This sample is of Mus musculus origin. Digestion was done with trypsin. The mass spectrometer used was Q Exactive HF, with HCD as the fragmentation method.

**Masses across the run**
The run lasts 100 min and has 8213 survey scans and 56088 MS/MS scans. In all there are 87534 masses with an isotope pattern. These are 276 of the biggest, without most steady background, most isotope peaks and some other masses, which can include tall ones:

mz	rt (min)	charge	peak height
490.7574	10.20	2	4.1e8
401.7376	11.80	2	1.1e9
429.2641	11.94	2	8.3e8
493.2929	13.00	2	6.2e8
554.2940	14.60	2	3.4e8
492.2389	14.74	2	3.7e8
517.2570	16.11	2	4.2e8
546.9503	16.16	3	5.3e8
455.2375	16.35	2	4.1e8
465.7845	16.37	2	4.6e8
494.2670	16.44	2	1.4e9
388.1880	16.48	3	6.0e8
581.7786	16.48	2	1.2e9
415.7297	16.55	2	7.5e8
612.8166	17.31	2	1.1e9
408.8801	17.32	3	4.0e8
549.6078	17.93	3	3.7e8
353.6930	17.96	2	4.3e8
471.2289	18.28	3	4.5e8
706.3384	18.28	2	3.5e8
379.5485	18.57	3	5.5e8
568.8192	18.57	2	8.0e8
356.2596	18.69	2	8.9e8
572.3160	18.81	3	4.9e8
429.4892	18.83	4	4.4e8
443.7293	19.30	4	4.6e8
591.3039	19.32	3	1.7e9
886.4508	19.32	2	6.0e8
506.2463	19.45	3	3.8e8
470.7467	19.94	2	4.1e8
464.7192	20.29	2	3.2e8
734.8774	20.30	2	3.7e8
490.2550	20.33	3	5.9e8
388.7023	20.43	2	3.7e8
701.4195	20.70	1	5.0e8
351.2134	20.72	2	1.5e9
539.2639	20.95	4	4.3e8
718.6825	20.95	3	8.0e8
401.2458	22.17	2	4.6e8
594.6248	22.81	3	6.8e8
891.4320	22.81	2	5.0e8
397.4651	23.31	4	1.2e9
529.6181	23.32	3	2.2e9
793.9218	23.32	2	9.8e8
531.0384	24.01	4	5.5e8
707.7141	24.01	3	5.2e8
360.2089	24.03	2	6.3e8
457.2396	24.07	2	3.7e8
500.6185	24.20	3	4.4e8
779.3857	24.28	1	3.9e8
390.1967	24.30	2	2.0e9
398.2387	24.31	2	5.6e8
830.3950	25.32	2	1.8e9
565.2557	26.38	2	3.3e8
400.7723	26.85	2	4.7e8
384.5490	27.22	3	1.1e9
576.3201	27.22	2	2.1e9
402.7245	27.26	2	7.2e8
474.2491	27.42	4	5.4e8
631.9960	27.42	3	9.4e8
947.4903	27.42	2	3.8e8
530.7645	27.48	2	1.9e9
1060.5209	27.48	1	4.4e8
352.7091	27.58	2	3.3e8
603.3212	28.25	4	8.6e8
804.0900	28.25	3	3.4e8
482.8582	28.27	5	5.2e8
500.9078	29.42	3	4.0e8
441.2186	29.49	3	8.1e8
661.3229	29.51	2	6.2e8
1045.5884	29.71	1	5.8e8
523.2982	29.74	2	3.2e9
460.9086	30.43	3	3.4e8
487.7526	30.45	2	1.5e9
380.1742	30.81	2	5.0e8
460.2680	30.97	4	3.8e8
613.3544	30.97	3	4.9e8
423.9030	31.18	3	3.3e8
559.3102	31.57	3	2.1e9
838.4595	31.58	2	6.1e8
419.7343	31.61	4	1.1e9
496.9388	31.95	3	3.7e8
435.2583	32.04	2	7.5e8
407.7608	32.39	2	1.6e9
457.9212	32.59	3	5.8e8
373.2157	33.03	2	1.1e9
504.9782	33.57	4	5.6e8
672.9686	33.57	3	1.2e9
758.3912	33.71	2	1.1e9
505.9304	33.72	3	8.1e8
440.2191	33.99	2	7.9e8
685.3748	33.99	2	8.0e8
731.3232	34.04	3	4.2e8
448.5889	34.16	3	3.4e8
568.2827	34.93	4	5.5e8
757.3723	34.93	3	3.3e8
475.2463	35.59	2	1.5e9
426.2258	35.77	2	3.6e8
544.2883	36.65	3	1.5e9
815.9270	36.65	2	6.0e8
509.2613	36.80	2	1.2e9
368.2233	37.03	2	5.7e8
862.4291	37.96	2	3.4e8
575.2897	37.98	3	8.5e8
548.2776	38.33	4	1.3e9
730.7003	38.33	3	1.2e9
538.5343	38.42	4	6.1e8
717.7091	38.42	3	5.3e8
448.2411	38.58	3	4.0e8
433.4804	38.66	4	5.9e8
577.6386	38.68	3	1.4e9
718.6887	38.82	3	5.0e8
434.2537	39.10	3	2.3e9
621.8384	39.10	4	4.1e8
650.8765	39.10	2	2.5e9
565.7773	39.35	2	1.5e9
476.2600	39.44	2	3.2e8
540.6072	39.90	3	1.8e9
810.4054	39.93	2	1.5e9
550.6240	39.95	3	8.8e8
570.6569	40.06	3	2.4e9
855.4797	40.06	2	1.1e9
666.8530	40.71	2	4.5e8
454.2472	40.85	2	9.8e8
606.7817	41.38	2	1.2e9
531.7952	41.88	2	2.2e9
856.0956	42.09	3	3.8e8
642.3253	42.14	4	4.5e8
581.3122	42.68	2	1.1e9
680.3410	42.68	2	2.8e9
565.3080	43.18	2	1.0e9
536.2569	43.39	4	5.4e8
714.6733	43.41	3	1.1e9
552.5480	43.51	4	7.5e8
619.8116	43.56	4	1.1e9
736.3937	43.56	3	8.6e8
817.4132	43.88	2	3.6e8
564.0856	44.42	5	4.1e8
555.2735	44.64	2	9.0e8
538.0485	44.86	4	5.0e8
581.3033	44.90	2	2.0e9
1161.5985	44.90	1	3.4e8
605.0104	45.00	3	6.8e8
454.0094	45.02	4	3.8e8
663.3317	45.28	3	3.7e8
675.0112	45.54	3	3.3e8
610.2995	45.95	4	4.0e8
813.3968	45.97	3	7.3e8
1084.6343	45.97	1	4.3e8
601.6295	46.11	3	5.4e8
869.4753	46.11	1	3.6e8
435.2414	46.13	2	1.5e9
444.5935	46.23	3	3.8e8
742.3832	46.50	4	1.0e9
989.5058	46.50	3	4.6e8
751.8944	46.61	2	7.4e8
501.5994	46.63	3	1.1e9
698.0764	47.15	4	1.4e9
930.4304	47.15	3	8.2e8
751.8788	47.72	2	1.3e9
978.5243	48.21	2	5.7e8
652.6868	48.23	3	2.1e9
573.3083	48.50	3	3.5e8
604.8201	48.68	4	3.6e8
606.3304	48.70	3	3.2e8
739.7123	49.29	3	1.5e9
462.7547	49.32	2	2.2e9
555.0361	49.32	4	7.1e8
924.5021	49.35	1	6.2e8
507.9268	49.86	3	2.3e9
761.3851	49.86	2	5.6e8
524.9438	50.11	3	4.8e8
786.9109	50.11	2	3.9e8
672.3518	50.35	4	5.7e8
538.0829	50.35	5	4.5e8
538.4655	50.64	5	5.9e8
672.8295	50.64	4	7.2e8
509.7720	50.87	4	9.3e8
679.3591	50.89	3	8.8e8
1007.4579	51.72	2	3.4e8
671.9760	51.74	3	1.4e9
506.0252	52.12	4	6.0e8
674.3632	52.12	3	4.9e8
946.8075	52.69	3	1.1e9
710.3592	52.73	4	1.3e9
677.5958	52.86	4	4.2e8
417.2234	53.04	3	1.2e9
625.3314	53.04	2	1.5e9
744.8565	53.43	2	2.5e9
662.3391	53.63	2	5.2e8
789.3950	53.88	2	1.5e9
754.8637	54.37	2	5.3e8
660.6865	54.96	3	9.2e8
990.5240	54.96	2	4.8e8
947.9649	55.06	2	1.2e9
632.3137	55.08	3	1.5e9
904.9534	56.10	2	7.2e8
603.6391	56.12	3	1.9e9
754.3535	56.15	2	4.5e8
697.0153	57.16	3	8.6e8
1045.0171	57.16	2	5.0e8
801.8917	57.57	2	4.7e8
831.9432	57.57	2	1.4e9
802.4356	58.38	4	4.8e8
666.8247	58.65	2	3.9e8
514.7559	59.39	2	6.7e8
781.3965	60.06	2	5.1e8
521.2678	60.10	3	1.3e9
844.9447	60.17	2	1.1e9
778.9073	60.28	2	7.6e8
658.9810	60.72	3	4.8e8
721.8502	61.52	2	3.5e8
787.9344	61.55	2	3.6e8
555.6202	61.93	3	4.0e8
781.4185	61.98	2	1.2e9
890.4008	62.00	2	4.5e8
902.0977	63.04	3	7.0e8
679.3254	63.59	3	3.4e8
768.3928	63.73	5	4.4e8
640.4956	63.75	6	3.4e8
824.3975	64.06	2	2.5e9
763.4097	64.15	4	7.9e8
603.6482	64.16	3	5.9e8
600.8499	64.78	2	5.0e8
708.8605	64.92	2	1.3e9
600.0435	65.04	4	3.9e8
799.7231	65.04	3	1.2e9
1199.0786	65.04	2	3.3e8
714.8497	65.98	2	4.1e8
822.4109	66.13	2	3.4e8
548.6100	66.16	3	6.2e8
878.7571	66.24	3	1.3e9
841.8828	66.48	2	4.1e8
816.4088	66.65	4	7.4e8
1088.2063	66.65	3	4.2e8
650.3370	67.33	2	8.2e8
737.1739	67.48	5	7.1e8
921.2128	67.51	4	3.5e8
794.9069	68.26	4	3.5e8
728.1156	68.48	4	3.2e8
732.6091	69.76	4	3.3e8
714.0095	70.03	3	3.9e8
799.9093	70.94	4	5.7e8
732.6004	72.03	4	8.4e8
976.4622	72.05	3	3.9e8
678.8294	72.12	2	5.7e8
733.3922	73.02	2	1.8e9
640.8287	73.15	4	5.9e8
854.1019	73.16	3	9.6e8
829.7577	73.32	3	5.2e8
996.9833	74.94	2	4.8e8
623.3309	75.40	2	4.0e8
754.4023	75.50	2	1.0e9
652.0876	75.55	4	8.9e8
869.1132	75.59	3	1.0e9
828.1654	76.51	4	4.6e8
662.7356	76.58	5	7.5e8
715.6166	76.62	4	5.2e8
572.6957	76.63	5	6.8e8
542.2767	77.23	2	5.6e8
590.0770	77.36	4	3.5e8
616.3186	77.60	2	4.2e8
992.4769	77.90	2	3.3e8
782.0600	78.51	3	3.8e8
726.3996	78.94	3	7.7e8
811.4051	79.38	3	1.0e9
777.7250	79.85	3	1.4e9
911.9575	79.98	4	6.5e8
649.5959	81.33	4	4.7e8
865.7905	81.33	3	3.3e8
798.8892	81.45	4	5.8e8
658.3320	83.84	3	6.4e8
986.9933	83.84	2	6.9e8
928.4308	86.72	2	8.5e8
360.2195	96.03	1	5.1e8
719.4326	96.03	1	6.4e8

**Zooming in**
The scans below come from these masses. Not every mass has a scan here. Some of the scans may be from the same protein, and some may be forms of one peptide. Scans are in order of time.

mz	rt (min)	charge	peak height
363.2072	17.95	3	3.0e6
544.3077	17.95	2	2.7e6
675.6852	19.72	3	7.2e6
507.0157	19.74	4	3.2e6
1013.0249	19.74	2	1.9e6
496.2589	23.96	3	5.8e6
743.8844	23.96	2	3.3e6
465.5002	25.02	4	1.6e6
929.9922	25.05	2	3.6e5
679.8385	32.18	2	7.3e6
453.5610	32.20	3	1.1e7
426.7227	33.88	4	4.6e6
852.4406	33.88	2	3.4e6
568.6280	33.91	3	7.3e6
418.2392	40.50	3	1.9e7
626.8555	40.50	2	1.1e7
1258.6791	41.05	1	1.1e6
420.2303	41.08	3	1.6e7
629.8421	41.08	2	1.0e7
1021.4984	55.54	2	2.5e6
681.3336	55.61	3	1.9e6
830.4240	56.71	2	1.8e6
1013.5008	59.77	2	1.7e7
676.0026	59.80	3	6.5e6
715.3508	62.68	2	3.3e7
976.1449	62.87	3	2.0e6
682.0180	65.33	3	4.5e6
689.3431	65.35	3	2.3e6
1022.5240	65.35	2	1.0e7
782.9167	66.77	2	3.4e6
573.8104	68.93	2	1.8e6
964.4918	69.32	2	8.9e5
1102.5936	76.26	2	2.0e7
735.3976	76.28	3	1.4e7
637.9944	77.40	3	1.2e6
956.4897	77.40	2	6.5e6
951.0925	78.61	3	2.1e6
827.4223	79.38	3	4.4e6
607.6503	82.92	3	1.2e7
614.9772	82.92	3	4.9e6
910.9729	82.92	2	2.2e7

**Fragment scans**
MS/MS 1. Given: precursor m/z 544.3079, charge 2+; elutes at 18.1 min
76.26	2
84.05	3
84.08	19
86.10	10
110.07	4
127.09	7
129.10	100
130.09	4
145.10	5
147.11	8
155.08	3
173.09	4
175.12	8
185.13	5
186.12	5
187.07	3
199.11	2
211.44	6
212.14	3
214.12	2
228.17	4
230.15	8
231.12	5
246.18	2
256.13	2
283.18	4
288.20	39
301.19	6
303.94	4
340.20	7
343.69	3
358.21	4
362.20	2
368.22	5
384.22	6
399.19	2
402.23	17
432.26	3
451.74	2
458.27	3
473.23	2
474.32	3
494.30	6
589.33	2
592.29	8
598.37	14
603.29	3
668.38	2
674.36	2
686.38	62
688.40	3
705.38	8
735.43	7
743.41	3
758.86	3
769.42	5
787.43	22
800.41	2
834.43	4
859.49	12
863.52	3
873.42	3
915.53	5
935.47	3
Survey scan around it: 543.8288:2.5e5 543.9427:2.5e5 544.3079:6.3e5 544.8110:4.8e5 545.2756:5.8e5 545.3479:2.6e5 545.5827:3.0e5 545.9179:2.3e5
Matched peaks:
y1	175.12
y2	288.20
y5	589.33
y6	686.38
y6^2+	343.69
y7	787.43
y8	915.53
y8^2+	458.27
b2	173.09
b3	301.19
b4	402.23
b8	800.41
y4-17	473.23
y6-18	668.38
y7-18	769.42
b2-18	155.08
b3-18	283.18
b4-18	384.22
a2	145.10
int(TP)	199.11
int(TK-18)	212.14
int(TK)	230.15
int(PVSD)	399.19
immonium K-17	84.08
immonium L/I	86.10
Peptide: ATKTPVSDLR, 0.99
From: Titin (Ttn, A2ASS6)
Probable co-eluting peptide: GPTELTESQK, 2+, precursor 545.27. Ions: y1 147.11, b3 256.13, y3 362.20, y5 592.29, y6 705.38, y8 935.47

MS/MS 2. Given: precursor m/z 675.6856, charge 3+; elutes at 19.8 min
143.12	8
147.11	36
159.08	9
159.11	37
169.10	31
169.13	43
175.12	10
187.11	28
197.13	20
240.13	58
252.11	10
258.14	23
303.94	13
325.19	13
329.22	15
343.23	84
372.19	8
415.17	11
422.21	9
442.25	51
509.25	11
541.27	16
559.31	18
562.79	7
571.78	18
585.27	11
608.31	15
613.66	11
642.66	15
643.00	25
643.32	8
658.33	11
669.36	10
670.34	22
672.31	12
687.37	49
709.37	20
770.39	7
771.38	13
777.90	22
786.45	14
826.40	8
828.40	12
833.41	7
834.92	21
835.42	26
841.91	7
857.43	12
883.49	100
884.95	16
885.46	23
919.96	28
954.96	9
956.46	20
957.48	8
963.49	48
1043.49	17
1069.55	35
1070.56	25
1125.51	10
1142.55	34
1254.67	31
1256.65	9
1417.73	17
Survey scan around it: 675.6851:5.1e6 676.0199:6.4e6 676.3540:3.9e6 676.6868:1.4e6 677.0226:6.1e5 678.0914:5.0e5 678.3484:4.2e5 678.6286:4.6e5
Matched peaks:
y1	147.11
y3	343.23
y5	559.31
y6	687.37
y8	883.49
y8^2+	442.25
y10	1069.55
y12	1254.67
y13	1417.73
y13^2+	709.37
y14^2+	777.90
y15^2+	834.92
y18^2+	963.49
y18^3+	642.66
b2	187.11
b3	258.14
b6	608.31
b7	771.38
b8	828.40
b11	1142.55
b11^2+	571.78
b16^2+	841.91
y6-18	669.36
y6-17	670.34
y15-17^2+	826.40
b2-18	169.10
b3-18	240.13
a2	159.11
int(SA)	159.08
int(PV-28)	169.13
int(PV)	197.13
int(NH)	252.11
int(PVQ)	325.19
int(SAVN)	372.19
int(NHY)	415.17
int(AVNH)	422.21
y18^3+ isotope	643.00
y15^2+ isotope	835.42
Peptide: VSAVNHYGKGEPVQSEPVK, 0.99
From: Titin (Ttn, A2ASS6)

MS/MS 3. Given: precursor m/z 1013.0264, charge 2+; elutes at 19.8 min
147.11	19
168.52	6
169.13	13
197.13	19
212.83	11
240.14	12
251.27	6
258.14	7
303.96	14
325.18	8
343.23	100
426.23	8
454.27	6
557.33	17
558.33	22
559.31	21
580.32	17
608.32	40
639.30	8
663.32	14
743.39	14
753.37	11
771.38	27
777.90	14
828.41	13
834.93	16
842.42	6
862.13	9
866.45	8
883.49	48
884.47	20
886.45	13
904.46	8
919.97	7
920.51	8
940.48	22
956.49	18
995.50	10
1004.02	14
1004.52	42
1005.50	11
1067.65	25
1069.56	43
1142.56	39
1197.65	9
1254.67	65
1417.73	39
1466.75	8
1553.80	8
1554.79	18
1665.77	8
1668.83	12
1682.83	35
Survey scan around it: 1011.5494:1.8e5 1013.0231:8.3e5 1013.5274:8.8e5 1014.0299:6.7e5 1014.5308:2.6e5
Same neutral mass as scan 2, at another charge and at about the same time. Shared peaks include scan 2's y3, y5, y8, y10, y12, y13, y14^2+ and y15^2+.
Matched peaks:
y1	147.11
y3	343.23
y5	559.31
y8	883.49
y10	1069.56
y11	1197.65
y12	1254.67
y13	1417.73
y14	1554.79
y14^2+	777.90
y15	1668.83
y15^2+	834.93
y16^2+	884.47
y17^2+	919.97
b3	258.14
b6	608.32
b7	771.38
b8	828.41
b9	956.49
b11	1142.56
b14	1466.75
b15	1553.80
b16	1682.83
y4-18	454.27
y8-17	866.45
b3-18	240.14
b7-18	753.37
b10-18	995.50
b16-17	1665.77
a6	580.32
a7	743.39
precursor-18^2+	1004.02
precursor-17^2+	1004.52
int(PV-28)	169.13
int(PV)	197.13
int(PVQ)	325.18
Peptide: VSAVNHYGKGEPVQSEPVK, 0.99
From: Titin (Ttn, A2ASS6)

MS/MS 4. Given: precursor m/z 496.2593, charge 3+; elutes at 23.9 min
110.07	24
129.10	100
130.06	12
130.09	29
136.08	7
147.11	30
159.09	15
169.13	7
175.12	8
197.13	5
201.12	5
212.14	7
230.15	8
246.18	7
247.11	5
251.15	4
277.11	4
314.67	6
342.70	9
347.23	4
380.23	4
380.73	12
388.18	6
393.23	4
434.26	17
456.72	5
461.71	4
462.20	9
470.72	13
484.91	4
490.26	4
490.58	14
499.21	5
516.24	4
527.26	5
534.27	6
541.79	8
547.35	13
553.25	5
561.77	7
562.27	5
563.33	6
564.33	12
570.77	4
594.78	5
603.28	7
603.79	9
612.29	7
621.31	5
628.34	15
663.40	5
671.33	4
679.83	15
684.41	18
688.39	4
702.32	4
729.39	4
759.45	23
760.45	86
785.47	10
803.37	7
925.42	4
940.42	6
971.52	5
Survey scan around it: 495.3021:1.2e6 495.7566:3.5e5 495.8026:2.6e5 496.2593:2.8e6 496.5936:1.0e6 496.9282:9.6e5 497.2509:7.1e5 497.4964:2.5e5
Matched peaks:
y1	147.11
y2	246.18
y3	347.23
y4	434.26
y5	547.35
y6	684.41
y6^2+	342.70
y7^2+	393.23
y8	971.52
y12^2+	679.83
b4	388.18
b5	516.24
b6	702.32
b7	803.37
b8	940.42
b8^2+	470.72
b9^2+	527.26
b10^2+	570.77
b11^2+	621.31
y1-18	129.10
y1-17	130.09
y9-17^2+	541.79
y12-17^2+	671.33
b5-17	499.21
b8-18^2+	461.71
b8-17^2+	462.20
b10-18^2+	561.77
b10-17^2+	562.27
b11-18^2+	612.29
precursor-18^3+	490.26
precursor-17^3+	490.58
int(IS)	201.12
int(HI)	251.15
int(QWTH)	553.25
immonium H	110.07
immonium W	159.09
Peptide: KGSDQWTHISTVK, 0.99
From: Titin (Ttn, A2ASS6)

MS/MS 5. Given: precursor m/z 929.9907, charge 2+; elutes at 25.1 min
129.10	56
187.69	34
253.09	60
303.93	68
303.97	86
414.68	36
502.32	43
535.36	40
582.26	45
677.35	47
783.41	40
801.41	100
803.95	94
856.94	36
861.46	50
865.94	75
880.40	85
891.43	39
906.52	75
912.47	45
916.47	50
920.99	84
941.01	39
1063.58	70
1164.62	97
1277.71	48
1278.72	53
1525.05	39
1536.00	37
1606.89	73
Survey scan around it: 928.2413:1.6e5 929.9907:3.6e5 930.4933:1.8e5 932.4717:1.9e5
Matched peaks:
y4	502.32
y9	1063.58
y10	1164.62
y11	1277.71
y15	1606.89
y15^2+	803.95
y16^2+	861.46
b2	253.09
b6	582.26
b16^2+	856.94
y1-18	129.10
b7-18	677.35
precursor-18^2+	920.99
y11 isotope	1278.72
Peptide: HDGGSKITGYVIEAQRK, 0.90
From: Titin (Ttn, A2ASS6)

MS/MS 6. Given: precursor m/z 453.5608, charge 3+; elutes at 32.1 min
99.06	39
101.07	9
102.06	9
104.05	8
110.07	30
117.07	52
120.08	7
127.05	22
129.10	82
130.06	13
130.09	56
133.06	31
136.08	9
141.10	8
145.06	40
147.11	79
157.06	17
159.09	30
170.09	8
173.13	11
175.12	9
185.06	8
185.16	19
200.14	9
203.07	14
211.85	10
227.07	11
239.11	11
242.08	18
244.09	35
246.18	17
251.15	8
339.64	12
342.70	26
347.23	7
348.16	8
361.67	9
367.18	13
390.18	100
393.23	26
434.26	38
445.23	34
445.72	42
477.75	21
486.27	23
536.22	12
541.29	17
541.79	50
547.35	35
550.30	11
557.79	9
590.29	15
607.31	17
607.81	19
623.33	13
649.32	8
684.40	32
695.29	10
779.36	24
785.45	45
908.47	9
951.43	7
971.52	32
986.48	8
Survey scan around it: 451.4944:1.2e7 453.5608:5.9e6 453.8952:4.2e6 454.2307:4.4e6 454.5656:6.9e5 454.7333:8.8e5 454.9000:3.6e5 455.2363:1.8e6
Compared with scan 4, the neutral mass is about 128.10 Da lighter. The peaks in common include that scan's y2, y3, y4, y5, y6, y6^2+, y7^2+ and y8.
Matched peaks:
y1	147.11
y2	246.18
y3	347.23
y4	434.26
y5	547.35
y6	684.40
y6^2+	342.70
y7	785.45
y7^2+	393.23
y8	971.52
y8^2+	486.27
y9^2+	550.30
y10^2+	607.81
b2	145.06
y1-18	129.10
y1-17	130.09
y8-17^2+	477.75
y9-18^2+	541.29
y9-17^2+	541.79
b2-18	127.05
b3-18	242.08
a2	117.07
int(SD-18)	185.06
int(SD)	203.07
int(TH)	239.11
int(DQ)	244.09
int(HI)	251.15
immonium Q	101.07
immonium H	110.07
immonium W	159.09
Peptide: GSDQWTHISTVK, 0.99
From: Titin (Ttn, A2ASS6)

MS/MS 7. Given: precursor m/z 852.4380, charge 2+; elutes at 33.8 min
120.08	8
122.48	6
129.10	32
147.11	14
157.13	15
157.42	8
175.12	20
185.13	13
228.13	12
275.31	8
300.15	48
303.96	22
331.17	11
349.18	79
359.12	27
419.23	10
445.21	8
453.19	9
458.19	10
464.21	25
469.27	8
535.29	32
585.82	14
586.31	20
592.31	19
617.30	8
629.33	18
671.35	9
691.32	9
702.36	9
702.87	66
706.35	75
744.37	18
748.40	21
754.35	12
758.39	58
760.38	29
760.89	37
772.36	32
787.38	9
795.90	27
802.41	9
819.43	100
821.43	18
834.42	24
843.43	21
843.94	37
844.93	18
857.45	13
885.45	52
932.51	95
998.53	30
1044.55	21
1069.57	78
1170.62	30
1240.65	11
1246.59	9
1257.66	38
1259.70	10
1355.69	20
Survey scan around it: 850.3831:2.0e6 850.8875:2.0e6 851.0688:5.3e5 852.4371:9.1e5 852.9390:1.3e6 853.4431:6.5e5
Matched peaks:
y1	175.12
y3	349.18
y4	464.21
y5	592.31
y6	706.35
y7	819.43
y8	932.51
y9	1069.57
y9^2+	535.29
y10	1170.62
y10^2+	585.82
y11	1257.66
y11^2+	629.33
y12^2+	702.87
y13^2+	760.38
y14^2+	795.90
b2	185.13
b3	300.15
b7	772.36
b8	885.45
b9	998.53
b12	1355.69
y3-18	331.17
y7-17	802.41
y14-17^2+	787.38
b6-18	617.30
b7-18	754.35
a2	157.13
a7	744.37
a8	857.45
precursor-18^2+	843.43
int(IN)	228.13
int(NKDS)	445.21
immonium F	120.08
precursor-18^2+ isotope	843.94
Peptide: IADFSTHLINKDSSR, 0.99
From: Titin (Ttn, A2ASS6)

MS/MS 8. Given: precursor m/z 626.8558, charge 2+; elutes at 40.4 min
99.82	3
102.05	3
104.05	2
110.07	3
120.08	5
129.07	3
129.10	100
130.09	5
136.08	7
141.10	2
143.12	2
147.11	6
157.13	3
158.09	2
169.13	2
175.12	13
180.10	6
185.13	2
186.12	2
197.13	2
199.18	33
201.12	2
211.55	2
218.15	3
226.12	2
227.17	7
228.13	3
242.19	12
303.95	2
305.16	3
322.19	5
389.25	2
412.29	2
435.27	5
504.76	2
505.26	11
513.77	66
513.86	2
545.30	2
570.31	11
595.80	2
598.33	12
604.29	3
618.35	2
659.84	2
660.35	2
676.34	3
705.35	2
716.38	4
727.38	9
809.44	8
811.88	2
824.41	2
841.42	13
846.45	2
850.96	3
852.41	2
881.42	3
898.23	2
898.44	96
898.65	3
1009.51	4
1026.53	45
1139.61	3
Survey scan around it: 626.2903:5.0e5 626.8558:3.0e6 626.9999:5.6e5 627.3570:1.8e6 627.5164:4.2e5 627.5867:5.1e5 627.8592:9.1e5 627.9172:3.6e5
Matched peaks:
y1	175.12
y2	322.19
y3	435.27
y4	598.33
y5	727.38
y6	841.42
y7	898.44
y8	1026.53
y8^2+	513.77
y9^2+	570.31
b2	227.17
b4	412.29
y1-17	158.09
y2-17	305.16
y7-17	881.42
y8-17	1009.51
y8-18^2+	504.76
y8-17^2+	505.26
a2	199.18
int(KG)	186.12
int(LK)	242.19
immonium E	102.05
immonium F	120.08
immonium Y	136.08
Peptide: LLKGNEYIFR, 0.99
From: Titin (Ttn, A2ASS6)

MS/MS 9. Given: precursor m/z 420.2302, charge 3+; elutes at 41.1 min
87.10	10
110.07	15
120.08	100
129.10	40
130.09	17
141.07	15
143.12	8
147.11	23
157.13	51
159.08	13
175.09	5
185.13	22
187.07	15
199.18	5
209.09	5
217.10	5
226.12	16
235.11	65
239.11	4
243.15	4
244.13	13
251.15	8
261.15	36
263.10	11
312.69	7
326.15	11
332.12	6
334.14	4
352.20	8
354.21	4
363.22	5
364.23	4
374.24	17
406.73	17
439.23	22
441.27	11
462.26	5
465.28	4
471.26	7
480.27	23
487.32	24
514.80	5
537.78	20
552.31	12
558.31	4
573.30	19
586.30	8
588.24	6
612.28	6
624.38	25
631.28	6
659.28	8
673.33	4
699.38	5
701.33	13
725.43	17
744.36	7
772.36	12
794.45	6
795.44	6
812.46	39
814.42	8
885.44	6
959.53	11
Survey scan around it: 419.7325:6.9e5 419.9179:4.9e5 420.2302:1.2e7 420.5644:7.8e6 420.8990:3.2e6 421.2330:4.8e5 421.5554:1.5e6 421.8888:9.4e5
Compared with scan 7, this peptide measures about 445.19 Da lighter. Recurring here: that scan's b2, b7 and b8. Shifted by that mass: scan 7's y5 to 147.11 (y1 here), y6 to 261.15 (y2 here), y7 to 374.24 (y3 here), y8 to 487.32 (y4 here), y9 to 624.38 (y5 here).
Matched peaks:
y1	147.11
y2	261.15
y3	374.24
y4	487.32
y5	624.38
y5^2+	312.69
y6	725.43
y6^2+	363.22
y7	812.46
y7^2+	406.73
y8	959.53
y8^2+	480.27
y9^2+	537.78
y10^2+	573.30
b2	185.13
b7	772.36
b8	885.44
y1-18	129.10
y1-17	130.09
y2-18	243.15
y2-17	244.13
y6-18^2+	354.21
y7-18	794.45
y7-17	795.44
y8-18^2+	471.26
a2	157.13
int(AD-28)	159.08
int(AD)	187.07
int(FS-18)	217.10
int(FS)	235.11
int(TH)	239.11
int(HL)	251.15
int(DF)	263.10
int(STH)	326.15
int(ADF)	334.14
int(THL)	352.20
int(HLI)	364.23
int(STHL)	439.23
int(THLI)	465.28
immonium H	110.07
immonium F	120.08
Peptide: IADFSTHLINK, 0.99
From: Titin (Ttn, A2ASS6)

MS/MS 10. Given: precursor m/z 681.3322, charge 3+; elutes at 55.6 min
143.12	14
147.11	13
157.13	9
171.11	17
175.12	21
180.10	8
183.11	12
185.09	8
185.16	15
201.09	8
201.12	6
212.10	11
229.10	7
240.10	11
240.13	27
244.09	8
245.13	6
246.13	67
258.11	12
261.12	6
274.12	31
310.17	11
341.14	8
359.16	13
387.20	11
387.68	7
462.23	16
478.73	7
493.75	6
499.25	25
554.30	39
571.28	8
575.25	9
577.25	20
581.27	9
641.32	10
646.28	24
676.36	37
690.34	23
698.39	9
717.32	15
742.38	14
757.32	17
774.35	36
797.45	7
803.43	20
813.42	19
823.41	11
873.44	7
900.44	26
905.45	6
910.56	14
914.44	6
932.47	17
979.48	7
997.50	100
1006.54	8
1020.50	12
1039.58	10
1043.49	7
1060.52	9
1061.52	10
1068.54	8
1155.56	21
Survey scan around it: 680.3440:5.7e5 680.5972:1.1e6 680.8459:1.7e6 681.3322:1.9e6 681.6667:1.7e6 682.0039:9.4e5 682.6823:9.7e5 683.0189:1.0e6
Matched peaks:
y1	147.11
y2	310.17
y4	554.30
y5	641.32
y6	742.38
y7	813.42
y8	900.44
y9	997.50
y9^2+	499.25
y10	1068.54
y11	1155.56
b2	261.12
b5	575.25
b6	646.28
b7	717.32
b8	774.35
y9-18	979.48
y14-17^2+	690.34
b8-17	757.32
int(GI-28)	143.12
int(GI)	171.11
int(IS-18)	183.11
int(PS)	185.09
int(AE)	201.09
int(IS)	201.12
int(EN)	244.09
int(PF)	245.13
Peptide: IM[Oxidation]AENAAGISAPSATSPFYK, 0.99
From: Titin (Ttn, A2ASS6)

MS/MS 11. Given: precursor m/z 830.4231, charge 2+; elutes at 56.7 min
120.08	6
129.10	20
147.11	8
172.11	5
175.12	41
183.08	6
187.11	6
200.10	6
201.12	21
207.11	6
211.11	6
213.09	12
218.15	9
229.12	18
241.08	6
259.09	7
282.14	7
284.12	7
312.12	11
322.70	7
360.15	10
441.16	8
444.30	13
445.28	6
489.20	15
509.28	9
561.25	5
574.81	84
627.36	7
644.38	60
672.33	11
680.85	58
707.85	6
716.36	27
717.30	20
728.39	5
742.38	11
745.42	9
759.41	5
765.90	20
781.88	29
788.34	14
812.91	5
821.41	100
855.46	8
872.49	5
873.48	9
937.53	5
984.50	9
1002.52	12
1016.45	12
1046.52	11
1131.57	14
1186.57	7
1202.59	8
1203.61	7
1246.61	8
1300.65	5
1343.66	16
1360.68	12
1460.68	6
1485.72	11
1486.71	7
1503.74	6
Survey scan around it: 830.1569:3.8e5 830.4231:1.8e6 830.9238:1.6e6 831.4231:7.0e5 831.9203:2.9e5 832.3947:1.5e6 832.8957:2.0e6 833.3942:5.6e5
Matched peaks:
y1	175.12
y3	444.30
y5	644.38
y6	759.41
y7	872.49
y9^2+	574.81
y11	1360.68
y11^2+	680.85
y12^2+	716.36
y13^2+	765.90
b2	229.12
b7	788.34
b9	1016.45
b13	1485.72
y5-17	627.36
y6-17	742.38
y7-17	855.46
y8-17	984.50
y9-17	1131.57
y10-17	1246.61
y11-17	1343.66
y11-17^2+	672.33
y12-17^2+	707.85
b2-18	211.11
b3-18	282.14
a2	201.12
precursor-18^2+	821.41
int(PD)	213.09
int(APD)	284.12
int(PDF)	360.15
int(PDFE)	489.20
immonium F	120.08
Peptide: EVAPDFELDAELRR, 0.99
From: Titin (Ttn, A2ASS6)

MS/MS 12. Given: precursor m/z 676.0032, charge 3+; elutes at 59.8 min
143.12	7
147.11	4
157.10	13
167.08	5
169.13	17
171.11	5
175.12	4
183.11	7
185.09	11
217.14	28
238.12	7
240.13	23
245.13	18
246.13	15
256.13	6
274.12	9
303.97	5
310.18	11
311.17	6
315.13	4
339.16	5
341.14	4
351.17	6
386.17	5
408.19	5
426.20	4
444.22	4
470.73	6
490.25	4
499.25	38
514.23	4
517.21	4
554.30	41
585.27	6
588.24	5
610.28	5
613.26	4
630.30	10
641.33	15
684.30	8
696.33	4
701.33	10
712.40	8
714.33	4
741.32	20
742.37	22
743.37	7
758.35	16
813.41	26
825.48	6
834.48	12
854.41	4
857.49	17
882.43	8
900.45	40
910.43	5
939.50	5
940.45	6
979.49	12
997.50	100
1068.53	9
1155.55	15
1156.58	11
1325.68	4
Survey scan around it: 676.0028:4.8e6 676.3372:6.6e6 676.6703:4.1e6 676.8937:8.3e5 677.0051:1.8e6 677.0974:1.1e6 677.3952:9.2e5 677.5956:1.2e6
Compared with scan 10, the neutral mass is about 15.99 Da lighter. Shared peaks include scan 10's y5, y6, y7, y8, y9, y9^2+, y10 and y11. Shifted by that mass: scan 10's b2 to 245.13, b6 to 630.30, b7 to 701.33, b8 to 758.35.
Matched peaks:
y1	147.11
y2	310.18
y4	554.30
y5	641.33
y6	742.37
y7	813.41
y8	900.45
y9	997.50
y9^2+	499.25
y10	1068.53
y11	1155.55
y13	1325.68
b2	245.13
b6	630.30
b7	701.33
b8	758.35
y8-18	882.43
y9-18	979.49
y9-18^2+	490.25
b6-17	613.26
b7-17	684.30
b8-17	741.32
b9-17	854.41
b10-18	940.45
a2	217.14
int(GI-28)	143.12
int(PS-28)	157.10
int(PS-18)	167.08
int(GI)	171.11
int(PS)	185.09
int(SAP-18)	238.12
int(SAP)	256.13
int(AEN)	315.13
int(AENA)	386.17
int(PFY)	408.19
Peptide: IMAENAAGISAPSATSPFYK, 0.99
From: Titin (Ttn, A2ASS6)

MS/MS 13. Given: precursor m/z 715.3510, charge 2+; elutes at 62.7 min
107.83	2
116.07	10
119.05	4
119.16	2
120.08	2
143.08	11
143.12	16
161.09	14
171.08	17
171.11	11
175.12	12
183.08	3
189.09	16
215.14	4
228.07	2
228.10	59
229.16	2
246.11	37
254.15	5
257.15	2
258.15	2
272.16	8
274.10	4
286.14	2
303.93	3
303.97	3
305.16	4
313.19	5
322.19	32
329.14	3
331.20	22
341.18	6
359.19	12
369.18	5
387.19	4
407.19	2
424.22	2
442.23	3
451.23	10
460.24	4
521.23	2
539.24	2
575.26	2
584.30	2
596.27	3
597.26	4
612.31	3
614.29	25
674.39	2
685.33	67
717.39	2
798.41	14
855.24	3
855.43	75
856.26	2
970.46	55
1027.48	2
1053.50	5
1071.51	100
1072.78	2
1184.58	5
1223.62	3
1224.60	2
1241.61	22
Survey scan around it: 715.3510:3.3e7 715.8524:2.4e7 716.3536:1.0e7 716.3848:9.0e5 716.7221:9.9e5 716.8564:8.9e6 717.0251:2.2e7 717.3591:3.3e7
Matched peaks:
y1	175.12
y2	322.19
y3	451.23
y4	614.29
y5	685.33
y6	798.41
y7	855.43
y8	970.46
y9	1071.51
y10	1184.58
y11	1241.61
b2	189.09
b3	246.11
b4	359.19
b5	460.24
b6	575.26
y2-17	305.16
y4-17	597.26
y9-18	1053.50
y11-18^2+	612.31
b2-18	171.08
b3-18	228.10
b4-18	341.18
b5-18	442.23
a2	161.09
a4	331.20
int(GL-28)	143.12
int(GL)	171.11
int(LT)	215.14
int(TGL-18)	254.15
int(TGL)	272.16
int(TDG)	274.10
int(DGI)	286.14
int(GLTD)	387.19
immonium F	120.08
Peptide: STGLTDGIAYEFR, 0.99
From: Titin (Ttn, A2ASS6)

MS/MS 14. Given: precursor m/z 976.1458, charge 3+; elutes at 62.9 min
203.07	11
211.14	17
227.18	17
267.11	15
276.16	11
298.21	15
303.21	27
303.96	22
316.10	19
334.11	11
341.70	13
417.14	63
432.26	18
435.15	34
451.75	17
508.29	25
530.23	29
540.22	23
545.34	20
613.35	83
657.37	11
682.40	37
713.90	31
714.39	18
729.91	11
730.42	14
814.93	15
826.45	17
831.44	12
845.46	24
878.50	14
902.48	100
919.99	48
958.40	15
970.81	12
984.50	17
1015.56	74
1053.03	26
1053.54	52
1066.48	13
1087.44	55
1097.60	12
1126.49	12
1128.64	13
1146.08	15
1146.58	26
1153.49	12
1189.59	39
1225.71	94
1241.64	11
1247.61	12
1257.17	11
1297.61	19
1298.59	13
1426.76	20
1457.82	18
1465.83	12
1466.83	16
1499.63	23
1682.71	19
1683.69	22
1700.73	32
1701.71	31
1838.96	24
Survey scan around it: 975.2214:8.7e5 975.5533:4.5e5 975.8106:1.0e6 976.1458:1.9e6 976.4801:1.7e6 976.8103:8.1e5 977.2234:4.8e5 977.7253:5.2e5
Matched peaks:
y2	303.21
y3	432.26
y4	545.34
y5	682.40
y5^2+	341.70
y6	845.46
y7	902.48
y7^2+	451.75
y8	1015.56
y8^2+	508.29
y9	1128.64
y10	1225.71
y10^2+	613.35
y13	1426.76
y13^2+	713.90
y15^2+	814.93
y17	1838.96
y17^2+	919.99
y18^2+	984.50
y19^2+	1053.03
y20^2+	1146.08
y21^2+	1189.59
b2	203.07
b3	334.11
b4	435.15
b8	958.40
b9	1087.44
b11	1297.61
b13	1499.63
b16	1700.73
b23^2+	1247.61
b3-18	316.10
b4-18	417.14
b5-18	530.23
b16-18	1682.71
int(PL)	211.14
int(IL)	227.18
int(HE)	267.11
int(SWHE)	540.22
y19^2+ isotope	1053.54
y20^2+ isotope	1146.58
Peptide: DSMTISWHEPLSDGGSPILGYHIERK via the M+1 peak, 0.99
From: Titin (Ttn, A2ASS6)

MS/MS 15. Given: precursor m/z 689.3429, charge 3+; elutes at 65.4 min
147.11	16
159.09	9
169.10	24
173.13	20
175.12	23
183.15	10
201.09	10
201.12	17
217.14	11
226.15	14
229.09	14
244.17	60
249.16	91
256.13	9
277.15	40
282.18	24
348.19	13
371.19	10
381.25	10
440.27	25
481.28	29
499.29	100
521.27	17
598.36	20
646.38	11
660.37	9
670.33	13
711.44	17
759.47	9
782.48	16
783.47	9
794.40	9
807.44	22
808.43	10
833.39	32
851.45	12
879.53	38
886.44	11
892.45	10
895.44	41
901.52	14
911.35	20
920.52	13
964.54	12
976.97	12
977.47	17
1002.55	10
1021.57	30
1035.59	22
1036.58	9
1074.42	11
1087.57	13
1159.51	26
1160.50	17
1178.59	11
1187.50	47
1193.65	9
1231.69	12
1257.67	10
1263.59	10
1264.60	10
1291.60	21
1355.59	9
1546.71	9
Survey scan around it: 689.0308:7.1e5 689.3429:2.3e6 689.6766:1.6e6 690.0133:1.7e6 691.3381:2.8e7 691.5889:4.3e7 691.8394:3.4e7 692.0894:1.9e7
Matched peaks: no ion series assigned
Peptide: no peptide assigned

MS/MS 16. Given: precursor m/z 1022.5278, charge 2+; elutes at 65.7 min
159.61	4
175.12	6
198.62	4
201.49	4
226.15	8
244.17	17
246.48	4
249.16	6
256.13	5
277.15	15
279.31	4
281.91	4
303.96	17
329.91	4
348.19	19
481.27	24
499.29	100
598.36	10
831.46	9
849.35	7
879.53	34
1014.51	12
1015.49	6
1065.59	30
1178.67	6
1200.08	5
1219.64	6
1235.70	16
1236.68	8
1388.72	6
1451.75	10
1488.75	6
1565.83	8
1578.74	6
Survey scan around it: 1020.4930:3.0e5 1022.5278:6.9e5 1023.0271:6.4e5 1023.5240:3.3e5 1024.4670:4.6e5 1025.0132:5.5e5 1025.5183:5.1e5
Matched peaks:
y2	244.17
y5	499.29
y6	598.36
y9	879.53
y11	1065.59
y12	1178.67
y13	1235.70
y15	1451.75
y16	1565.83
b2	277.15
b3	348.19
y2-18	226.15
y5-18	481.27
b8-17	849.35
a2	249.16
int(PGT)	256.13
Peptide: IYAMNSEGLGEPALVPGTPK, 0.99
From: Titin (Ttn, A2ASS6)

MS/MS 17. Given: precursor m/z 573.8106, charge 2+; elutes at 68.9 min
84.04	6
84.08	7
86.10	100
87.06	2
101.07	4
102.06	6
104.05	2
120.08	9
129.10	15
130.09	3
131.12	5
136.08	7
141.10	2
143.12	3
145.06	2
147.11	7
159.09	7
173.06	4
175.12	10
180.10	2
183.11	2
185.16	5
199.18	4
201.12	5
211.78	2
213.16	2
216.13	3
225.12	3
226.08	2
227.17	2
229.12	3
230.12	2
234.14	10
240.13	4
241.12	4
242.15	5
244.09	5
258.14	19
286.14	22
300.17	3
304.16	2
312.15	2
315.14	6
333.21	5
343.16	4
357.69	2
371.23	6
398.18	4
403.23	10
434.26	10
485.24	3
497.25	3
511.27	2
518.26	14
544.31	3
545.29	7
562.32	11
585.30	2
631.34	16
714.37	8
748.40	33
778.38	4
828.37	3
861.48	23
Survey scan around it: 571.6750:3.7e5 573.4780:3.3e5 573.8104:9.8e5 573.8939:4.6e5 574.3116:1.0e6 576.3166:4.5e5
Matched peaks:
y1	147.11
y2	234.14
y3	333.21
y4	434.26
y5	562.32
y6	748.40
y7	861.48
b2	173.06
b3	286.14
b5	585.30
y1-18	129.10
y1-17	130.09
y2-18	216.13
y5-18	544.31
y5-17	545.29
a2	145.06
a3	258.14
int(TV-18)	183.11
int(IL-28)	199.18
int(TV)	201.12
int(IL)	227.17
int(LW)	300.17
int(WQ)	315.14
immonium Q-17	84.04
immonium K-17	84.08
immonium L/I	86.10
immonium Q	101.07
immonium W	159.09
Peptide: N[Deamidated]GILWQTVSK, 0.98
From: Titin (Ttn, A2ASS6)

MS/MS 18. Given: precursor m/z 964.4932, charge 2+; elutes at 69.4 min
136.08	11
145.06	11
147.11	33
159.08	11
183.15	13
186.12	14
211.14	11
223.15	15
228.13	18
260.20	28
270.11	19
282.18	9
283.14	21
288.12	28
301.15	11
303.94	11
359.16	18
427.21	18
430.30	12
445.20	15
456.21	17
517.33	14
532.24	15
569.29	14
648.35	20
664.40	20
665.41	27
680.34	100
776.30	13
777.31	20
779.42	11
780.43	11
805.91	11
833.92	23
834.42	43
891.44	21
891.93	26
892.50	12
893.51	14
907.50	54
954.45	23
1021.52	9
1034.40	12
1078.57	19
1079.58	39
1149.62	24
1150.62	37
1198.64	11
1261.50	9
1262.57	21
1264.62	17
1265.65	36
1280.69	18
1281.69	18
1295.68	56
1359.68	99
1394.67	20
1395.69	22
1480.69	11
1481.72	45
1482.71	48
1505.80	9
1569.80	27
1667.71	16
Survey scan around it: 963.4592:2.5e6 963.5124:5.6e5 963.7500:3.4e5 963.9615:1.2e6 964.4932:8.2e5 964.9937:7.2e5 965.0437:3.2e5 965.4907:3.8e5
Matched peaks:
y1	147.11
y12	1359.68
y12^2+	680.34
y14	1569.80
b2	159.08
b3	288.12
b4	359.16
b5	456.21
b6	569.29
y11-64	1198.64
y12-64	1295.68
y12-64^2+	648.35
b3-18	270.11
int(APL)	282.18
Peptide: ASEAPLPPDSLNIM[Oxidation]DITK, 0.90
From: Titin (Ttn, A2ASS6)
Probable co-eluting peptide: SGDGKSEDAGELDFSGLLK, 2+, precursor 962.96. Ions: b2 145.06, y2 260.20, y4 430.30, b5 445.20, y5 517.33, b6 532.24, b8 776.30, y11 1149.62

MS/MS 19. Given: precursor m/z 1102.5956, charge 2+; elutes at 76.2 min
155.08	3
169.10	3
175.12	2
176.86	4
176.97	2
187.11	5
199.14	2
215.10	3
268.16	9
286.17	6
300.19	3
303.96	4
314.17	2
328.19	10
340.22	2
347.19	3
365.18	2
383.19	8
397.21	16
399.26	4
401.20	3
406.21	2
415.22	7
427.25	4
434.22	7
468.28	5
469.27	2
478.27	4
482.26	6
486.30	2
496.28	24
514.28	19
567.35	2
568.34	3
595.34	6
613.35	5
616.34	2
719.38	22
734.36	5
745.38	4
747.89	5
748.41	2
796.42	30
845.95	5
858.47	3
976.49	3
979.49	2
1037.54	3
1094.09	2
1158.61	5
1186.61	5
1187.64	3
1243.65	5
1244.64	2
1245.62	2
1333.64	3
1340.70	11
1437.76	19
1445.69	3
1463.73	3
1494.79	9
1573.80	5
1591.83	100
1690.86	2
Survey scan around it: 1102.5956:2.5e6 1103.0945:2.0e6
Matched peaks:
y3	347.19
y4	434.22
y7	734.36
y9	976.49
y11	1186.61
y12	1243.65
y13	1340.70
y14	1437.76
y14^2+	719.38
y15	1494.79
y15^2+	747.89
y16	1591.83
y16^2+	796.42
y17^2+	845.95
b2	187.11
b3	286.17
b4	399.26
b5	514.28
b6	613.35
y16-18	1573.80
b2-18	169.10
b3-18	268.16
b5-18	496.28
b6-18	595.34
precursor-17^2+	1094.09
int(PG)	155.08
int(DV)	215.10
int(SVL)	300.19
int(VLD)	328.19
int(GPIE)	397.21
int(PGPPG)	406.21
int(SVLD)	415.22
int(VLDV)	427.25
Peptide: VSVLDVPGPPGPIEISNVSAEK, 0.99
From: Titin (Ttn, A2ASS6)

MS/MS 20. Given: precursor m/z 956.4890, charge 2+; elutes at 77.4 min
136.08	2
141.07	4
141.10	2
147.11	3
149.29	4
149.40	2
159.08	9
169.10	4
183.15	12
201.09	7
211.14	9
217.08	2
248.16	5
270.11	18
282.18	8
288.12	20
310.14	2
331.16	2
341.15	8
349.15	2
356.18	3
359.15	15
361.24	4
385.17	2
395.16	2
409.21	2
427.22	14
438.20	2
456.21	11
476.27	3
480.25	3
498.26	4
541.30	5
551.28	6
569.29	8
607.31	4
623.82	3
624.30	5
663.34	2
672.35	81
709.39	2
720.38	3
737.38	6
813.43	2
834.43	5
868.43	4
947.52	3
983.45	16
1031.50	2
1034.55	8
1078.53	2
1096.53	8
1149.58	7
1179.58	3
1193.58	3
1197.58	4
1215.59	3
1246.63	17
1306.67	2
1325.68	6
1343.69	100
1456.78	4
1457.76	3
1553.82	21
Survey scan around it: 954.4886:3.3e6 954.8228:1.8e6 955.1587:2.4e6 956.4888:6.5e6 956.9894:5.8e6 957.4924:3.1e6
Compared with scan 18, the neutral mass is about 16.01 Da lighter. The peaks in common include that scan's b2, b3, b4, b5, b6 and y1. Shifted by that mass, divided by the ion's charge: scan 18's y12 to 1343.69, y12^2+ to 672.35, y14 to 1553.82.
Matched peaks:
y1	147.11
y2	248.16
y3	361.24
y4	476.27
y5	607.31
y6	720.38
y7	834.43
y8	947.52
y9	1034.55
y10	1149.58
y11	1246.63
y11^2+	623.82
y12	1343.69
y12^2+	672.35
y13	1456.78
y14	1553.82
b2	159.08
b3	288.12
b4	359.15
b5	456.21
b6	569.29
b11	1078.53
y12-18	1325.68
y12-18^2+	663.34
b2-18	141.07
b3-18	270.11
b4-18	341.15
b5-18	438.20
b6-18	551.28
a4	331.16
a6	541.30
int(AP-28)	141.10
int(AP)	169.10
int(PL-28)	183.15
int(EA)	201.09
int(PL)	211.14
int(SE)	217.08
int(APL)	282.18
int(PPD)	310.14
int(SEAP)	385.17
Peptide: ASEAPLPPDSLNIMDITK, 0.99
From: Titin (Ttn, A2ASS6)

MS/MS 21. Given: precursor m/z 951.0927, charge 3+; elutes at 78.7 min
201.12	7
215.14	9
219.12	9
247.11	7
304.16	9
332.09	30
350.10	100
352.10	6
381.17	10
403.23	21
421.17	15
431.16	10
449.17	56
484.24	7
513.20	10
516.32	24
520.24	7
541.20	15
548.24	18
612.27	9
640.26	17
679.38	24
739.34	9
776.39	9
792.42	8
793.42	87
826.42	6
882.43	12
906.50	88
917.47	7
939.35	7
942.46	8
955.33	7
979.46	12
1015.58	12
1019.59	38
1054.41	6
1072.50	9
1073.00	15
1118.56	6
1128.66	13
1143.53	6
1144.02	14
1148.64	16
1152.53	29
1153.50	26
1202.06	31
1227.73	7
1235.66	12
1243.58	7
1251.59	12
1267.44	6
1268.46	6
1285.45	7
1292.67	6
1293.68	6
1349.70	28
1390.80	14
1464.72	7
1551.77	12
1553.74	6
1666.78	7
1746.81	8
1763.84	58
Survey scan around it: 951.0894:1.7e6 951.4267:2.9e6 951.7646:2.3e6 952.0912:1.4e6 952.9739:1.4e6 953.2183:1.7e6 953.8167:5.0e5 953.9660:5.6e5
Matched peaks:
y2	304.16
y3	403.23
y4	516.32
y5	679.38
y6	793.42
y7	906.50
y8	1019.59
y9	1148.64
y10	1235.66
y11	1292.67
y12	1349.70
y13	1464.72
y14	1551.77
y14^2+	776.39
y15	1666.78
y16	1763.84
y16^2+	882.43
y18^2+	979.46
y19^2+	1072.50
y20^2+	1152.53
y21^2+	1202.06
y22^2+	1251.59
b3	350.10
b4	449.17
b5	548.24
y16-17	1746.81
y20-18^2+	1143.53
y20-17^2+	1144.02
b3-18	332.09
b4-18	431.16
b5-64	484.24
a4	421.17
a5	520.24
int(M[Oxidation]V-28)	219.12
int(M[Oxidation]V)	247.11
int(WGH)	381.17
int(C[Carbamidomethyl]WGH)	541.20
y19^2+ isotope	1073.00
y11 isotope	1293.68
Peptide: DSM[Oxidation]VVC[Carbamidomethyl]WGHPDSDGGSEIINYIVER, 0.99
From: Titin (Ttn, A2ASS6)

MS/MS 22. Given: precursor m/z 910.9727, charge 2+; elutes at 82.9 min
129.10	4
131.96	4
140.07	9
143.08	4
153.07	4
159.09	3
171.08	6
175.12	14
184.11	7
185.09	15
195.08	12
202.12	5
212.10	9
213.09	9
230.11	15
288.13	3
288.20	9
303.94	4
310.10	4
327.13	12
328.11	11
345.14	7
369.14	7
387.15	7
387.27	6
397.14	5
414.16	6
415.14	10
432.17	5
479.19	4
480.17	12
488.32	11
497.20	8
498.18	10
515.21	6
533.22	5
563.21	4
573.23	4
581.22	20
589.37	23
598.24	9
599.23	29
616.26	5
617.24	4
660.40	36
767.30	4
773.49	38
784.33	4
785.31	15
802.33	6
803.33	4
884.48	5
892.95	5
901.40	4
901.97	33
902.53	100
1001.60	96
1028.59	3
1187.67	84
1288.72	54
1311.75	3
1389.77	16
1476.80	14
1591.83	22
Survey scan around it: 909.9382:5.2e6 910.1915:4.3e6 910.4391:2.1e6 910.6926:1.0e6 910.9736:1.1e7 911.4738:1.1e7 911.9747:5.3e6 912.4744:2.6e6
Matched peaks:
y1	175.12
y2	288.20
y3	387.27
y4	488.32
y5	589.37
y6	660.40
y7	773.49
y8	902.53
y9	1001.60
y10	1187.67
y11	1288.72
y12	1389.77
y13	1476.80
y14	1591.83
b2	230.11
b3	345.14
b4	432.17
b5	533.22
b2-18	212.10
b2-17	213.09
b3-18	327.13
b3-17	328.11
b4-18	414.16
b4-17	415.14
b5-18	515.21
b6-18	616.26
b6-17	617.24
b7-18	802.33
b7-17	803.33
b8-18	901.40
a2	202.12
precursor-18^2+	901.97
int(TW)	288.13
immonium W	159.09
Peptide: QTDSTTWVELATTVIR, 0.99
From: Titin (Ttn, A2ASS6)

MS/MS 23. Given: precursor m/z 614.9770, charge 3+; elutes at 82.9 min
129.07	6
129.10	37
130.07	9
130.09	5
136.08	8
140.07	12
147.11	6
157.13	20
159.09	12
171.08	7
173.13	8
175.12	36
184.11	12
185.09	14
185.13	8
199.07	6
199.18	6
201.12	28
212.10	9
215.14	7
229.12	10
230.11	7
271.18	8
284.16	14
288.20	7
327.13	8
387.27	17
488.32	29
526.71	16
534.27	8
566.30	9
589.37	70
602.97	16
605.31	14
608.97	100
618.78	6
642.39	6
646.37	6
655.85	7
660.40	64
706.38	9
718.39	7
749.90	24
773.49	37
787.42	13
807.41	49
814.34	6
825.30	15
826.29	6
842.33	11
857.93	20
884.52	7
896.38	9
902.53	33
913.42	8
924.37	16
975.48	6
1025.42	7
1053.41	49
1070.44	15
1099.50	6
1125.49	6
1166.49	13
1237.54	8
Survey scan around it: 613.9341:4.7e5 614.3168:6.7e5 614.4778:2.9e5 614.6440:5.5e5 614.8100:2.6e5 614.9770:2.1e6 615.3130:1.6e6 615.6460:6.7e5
Matched peaks: no ion series assigned
Peptide: no confident match

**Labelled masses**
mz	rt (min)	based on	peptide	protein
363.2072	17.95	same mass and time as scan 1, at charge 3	ATKTPVSDLR	Ttn
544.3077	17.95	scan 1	ATKTPVSDLR	Ttn
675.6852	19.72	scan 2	VSAVNHYGKGEPVQSEPVK	Ttn
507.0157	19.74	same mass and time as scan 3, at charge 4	VSAVNHYGKGEPVQSEPVK	Ttn
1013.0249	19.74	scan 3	VSAVNHYGKGEPVQSEPVK	Ttn
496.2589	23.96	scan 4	KGSDQWTHISTVK	Ttn
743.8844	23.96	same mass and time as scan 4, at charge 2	KGSDQWTHISTVK	Ttn
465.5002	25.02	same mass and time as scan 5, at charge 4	HDGGSKITGYVIEAQRK	Ttn
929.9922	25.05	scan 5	HDGGSKITGYVIEAQRK	Ttn
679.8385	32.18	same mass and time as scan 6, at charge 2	GSDQWTHISTVK	Ttn
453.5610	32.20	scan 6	GSDQWTHISTVK	Ttn
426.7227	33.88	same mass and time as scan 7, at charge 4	IADFSTHLINKDSSR	Ttn
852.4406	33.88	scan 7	IADFSTHLINKDSSR	Ttn
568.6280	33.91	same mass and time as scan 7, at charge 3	IADFSTHLINKDSSR	Ttn
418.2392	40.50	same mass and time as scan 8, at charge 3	LLKGNEYIFR	Ttn
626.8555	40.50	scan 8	LLKGNEYIFR	Ttn
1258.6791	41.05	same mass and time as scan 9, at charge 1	IADFSTHLINK	Ttn
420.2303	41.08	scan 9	IADFSTHLINK	Ttn
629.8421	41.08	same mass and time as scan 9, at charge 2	IADFSTHLINK	Ttn
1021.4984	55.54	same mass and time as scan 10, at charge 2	IM[Oxidation]AENAAGISAPSATSPFYK	Ttn
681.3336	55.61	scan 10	IM[Oxidation]AENAAGISAPSATSPFYK	Ttn
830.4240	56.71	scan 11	EVAPDFELDAELRR	Ttn
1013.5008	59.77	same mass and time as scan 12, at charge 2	IMAENAAGISAPSATSPFYK	Ttn
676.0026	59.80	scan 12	IMAENAAGISAPSATSPFYK	Ttn
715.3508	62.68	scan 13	STGLTDGIAYEFR	Ttn
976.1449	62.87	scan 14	DSMTISWHEPLSDGGSPILGYHIERK via the M+1 peak	Ttn
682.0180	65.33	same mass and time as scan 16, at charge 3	IYAMNSEGLGEPALVPGTPK	Ttn
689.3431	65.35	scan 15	unlabelled	-
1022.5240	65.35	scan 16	IYAMNSEGLGEPALVPGTPK	Ttn
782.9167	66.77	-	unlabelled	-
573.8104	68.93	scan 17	N[Deamidated]GILWQTVSK	Ttn
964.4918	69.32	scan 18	ASEAPLPPDSLNIM[Oxidation]DITK	Ttn
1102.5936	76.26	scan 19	VSVLDVPGPPGPIEISNVSAEK	Ttn
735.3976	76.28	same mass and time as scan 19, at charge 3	VSVLDVPGPPGPIEISNVSAEK	Ttn
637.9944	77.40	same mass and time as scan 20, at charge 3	ASEAPLPPDSLNIMDITK	Ttn
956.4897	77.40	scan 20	ASEAPLPPDSLNIMDITK	Ttn
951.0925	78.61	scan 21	DSM[Oxidation]VVC[Carbamidomethyl]WGHPDSDGGSEIINYIVER	Ttn
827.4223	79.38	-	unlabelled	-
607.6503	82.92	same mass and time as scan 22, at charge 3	QTDSTTWVELATTVIR	Ttn
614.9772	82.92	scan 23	unlabelled	-
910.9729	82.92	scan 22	QTDSTTWVELATTVIR	Ttn

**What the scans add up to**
- Scans 1, 2, 3, 4, 5, 6, 7, 8, 9, 10, 11, 12, 13, 14, 16, 17, 18, 19, 20, 21 and 22: 18 peptides of Titin (Ttn, A2ASS6). These scans cover residues 22256-22277, 22335-22353, 22410-22419, 22560-22573, 22750-22767, 22779-22807, 22989-23004, 23062-23087, 23090-23099, 23109-23121, 23301-23315, 23408-23417, 23458-23482, 23518-23537 and 23620-23639 of its 35213 residues.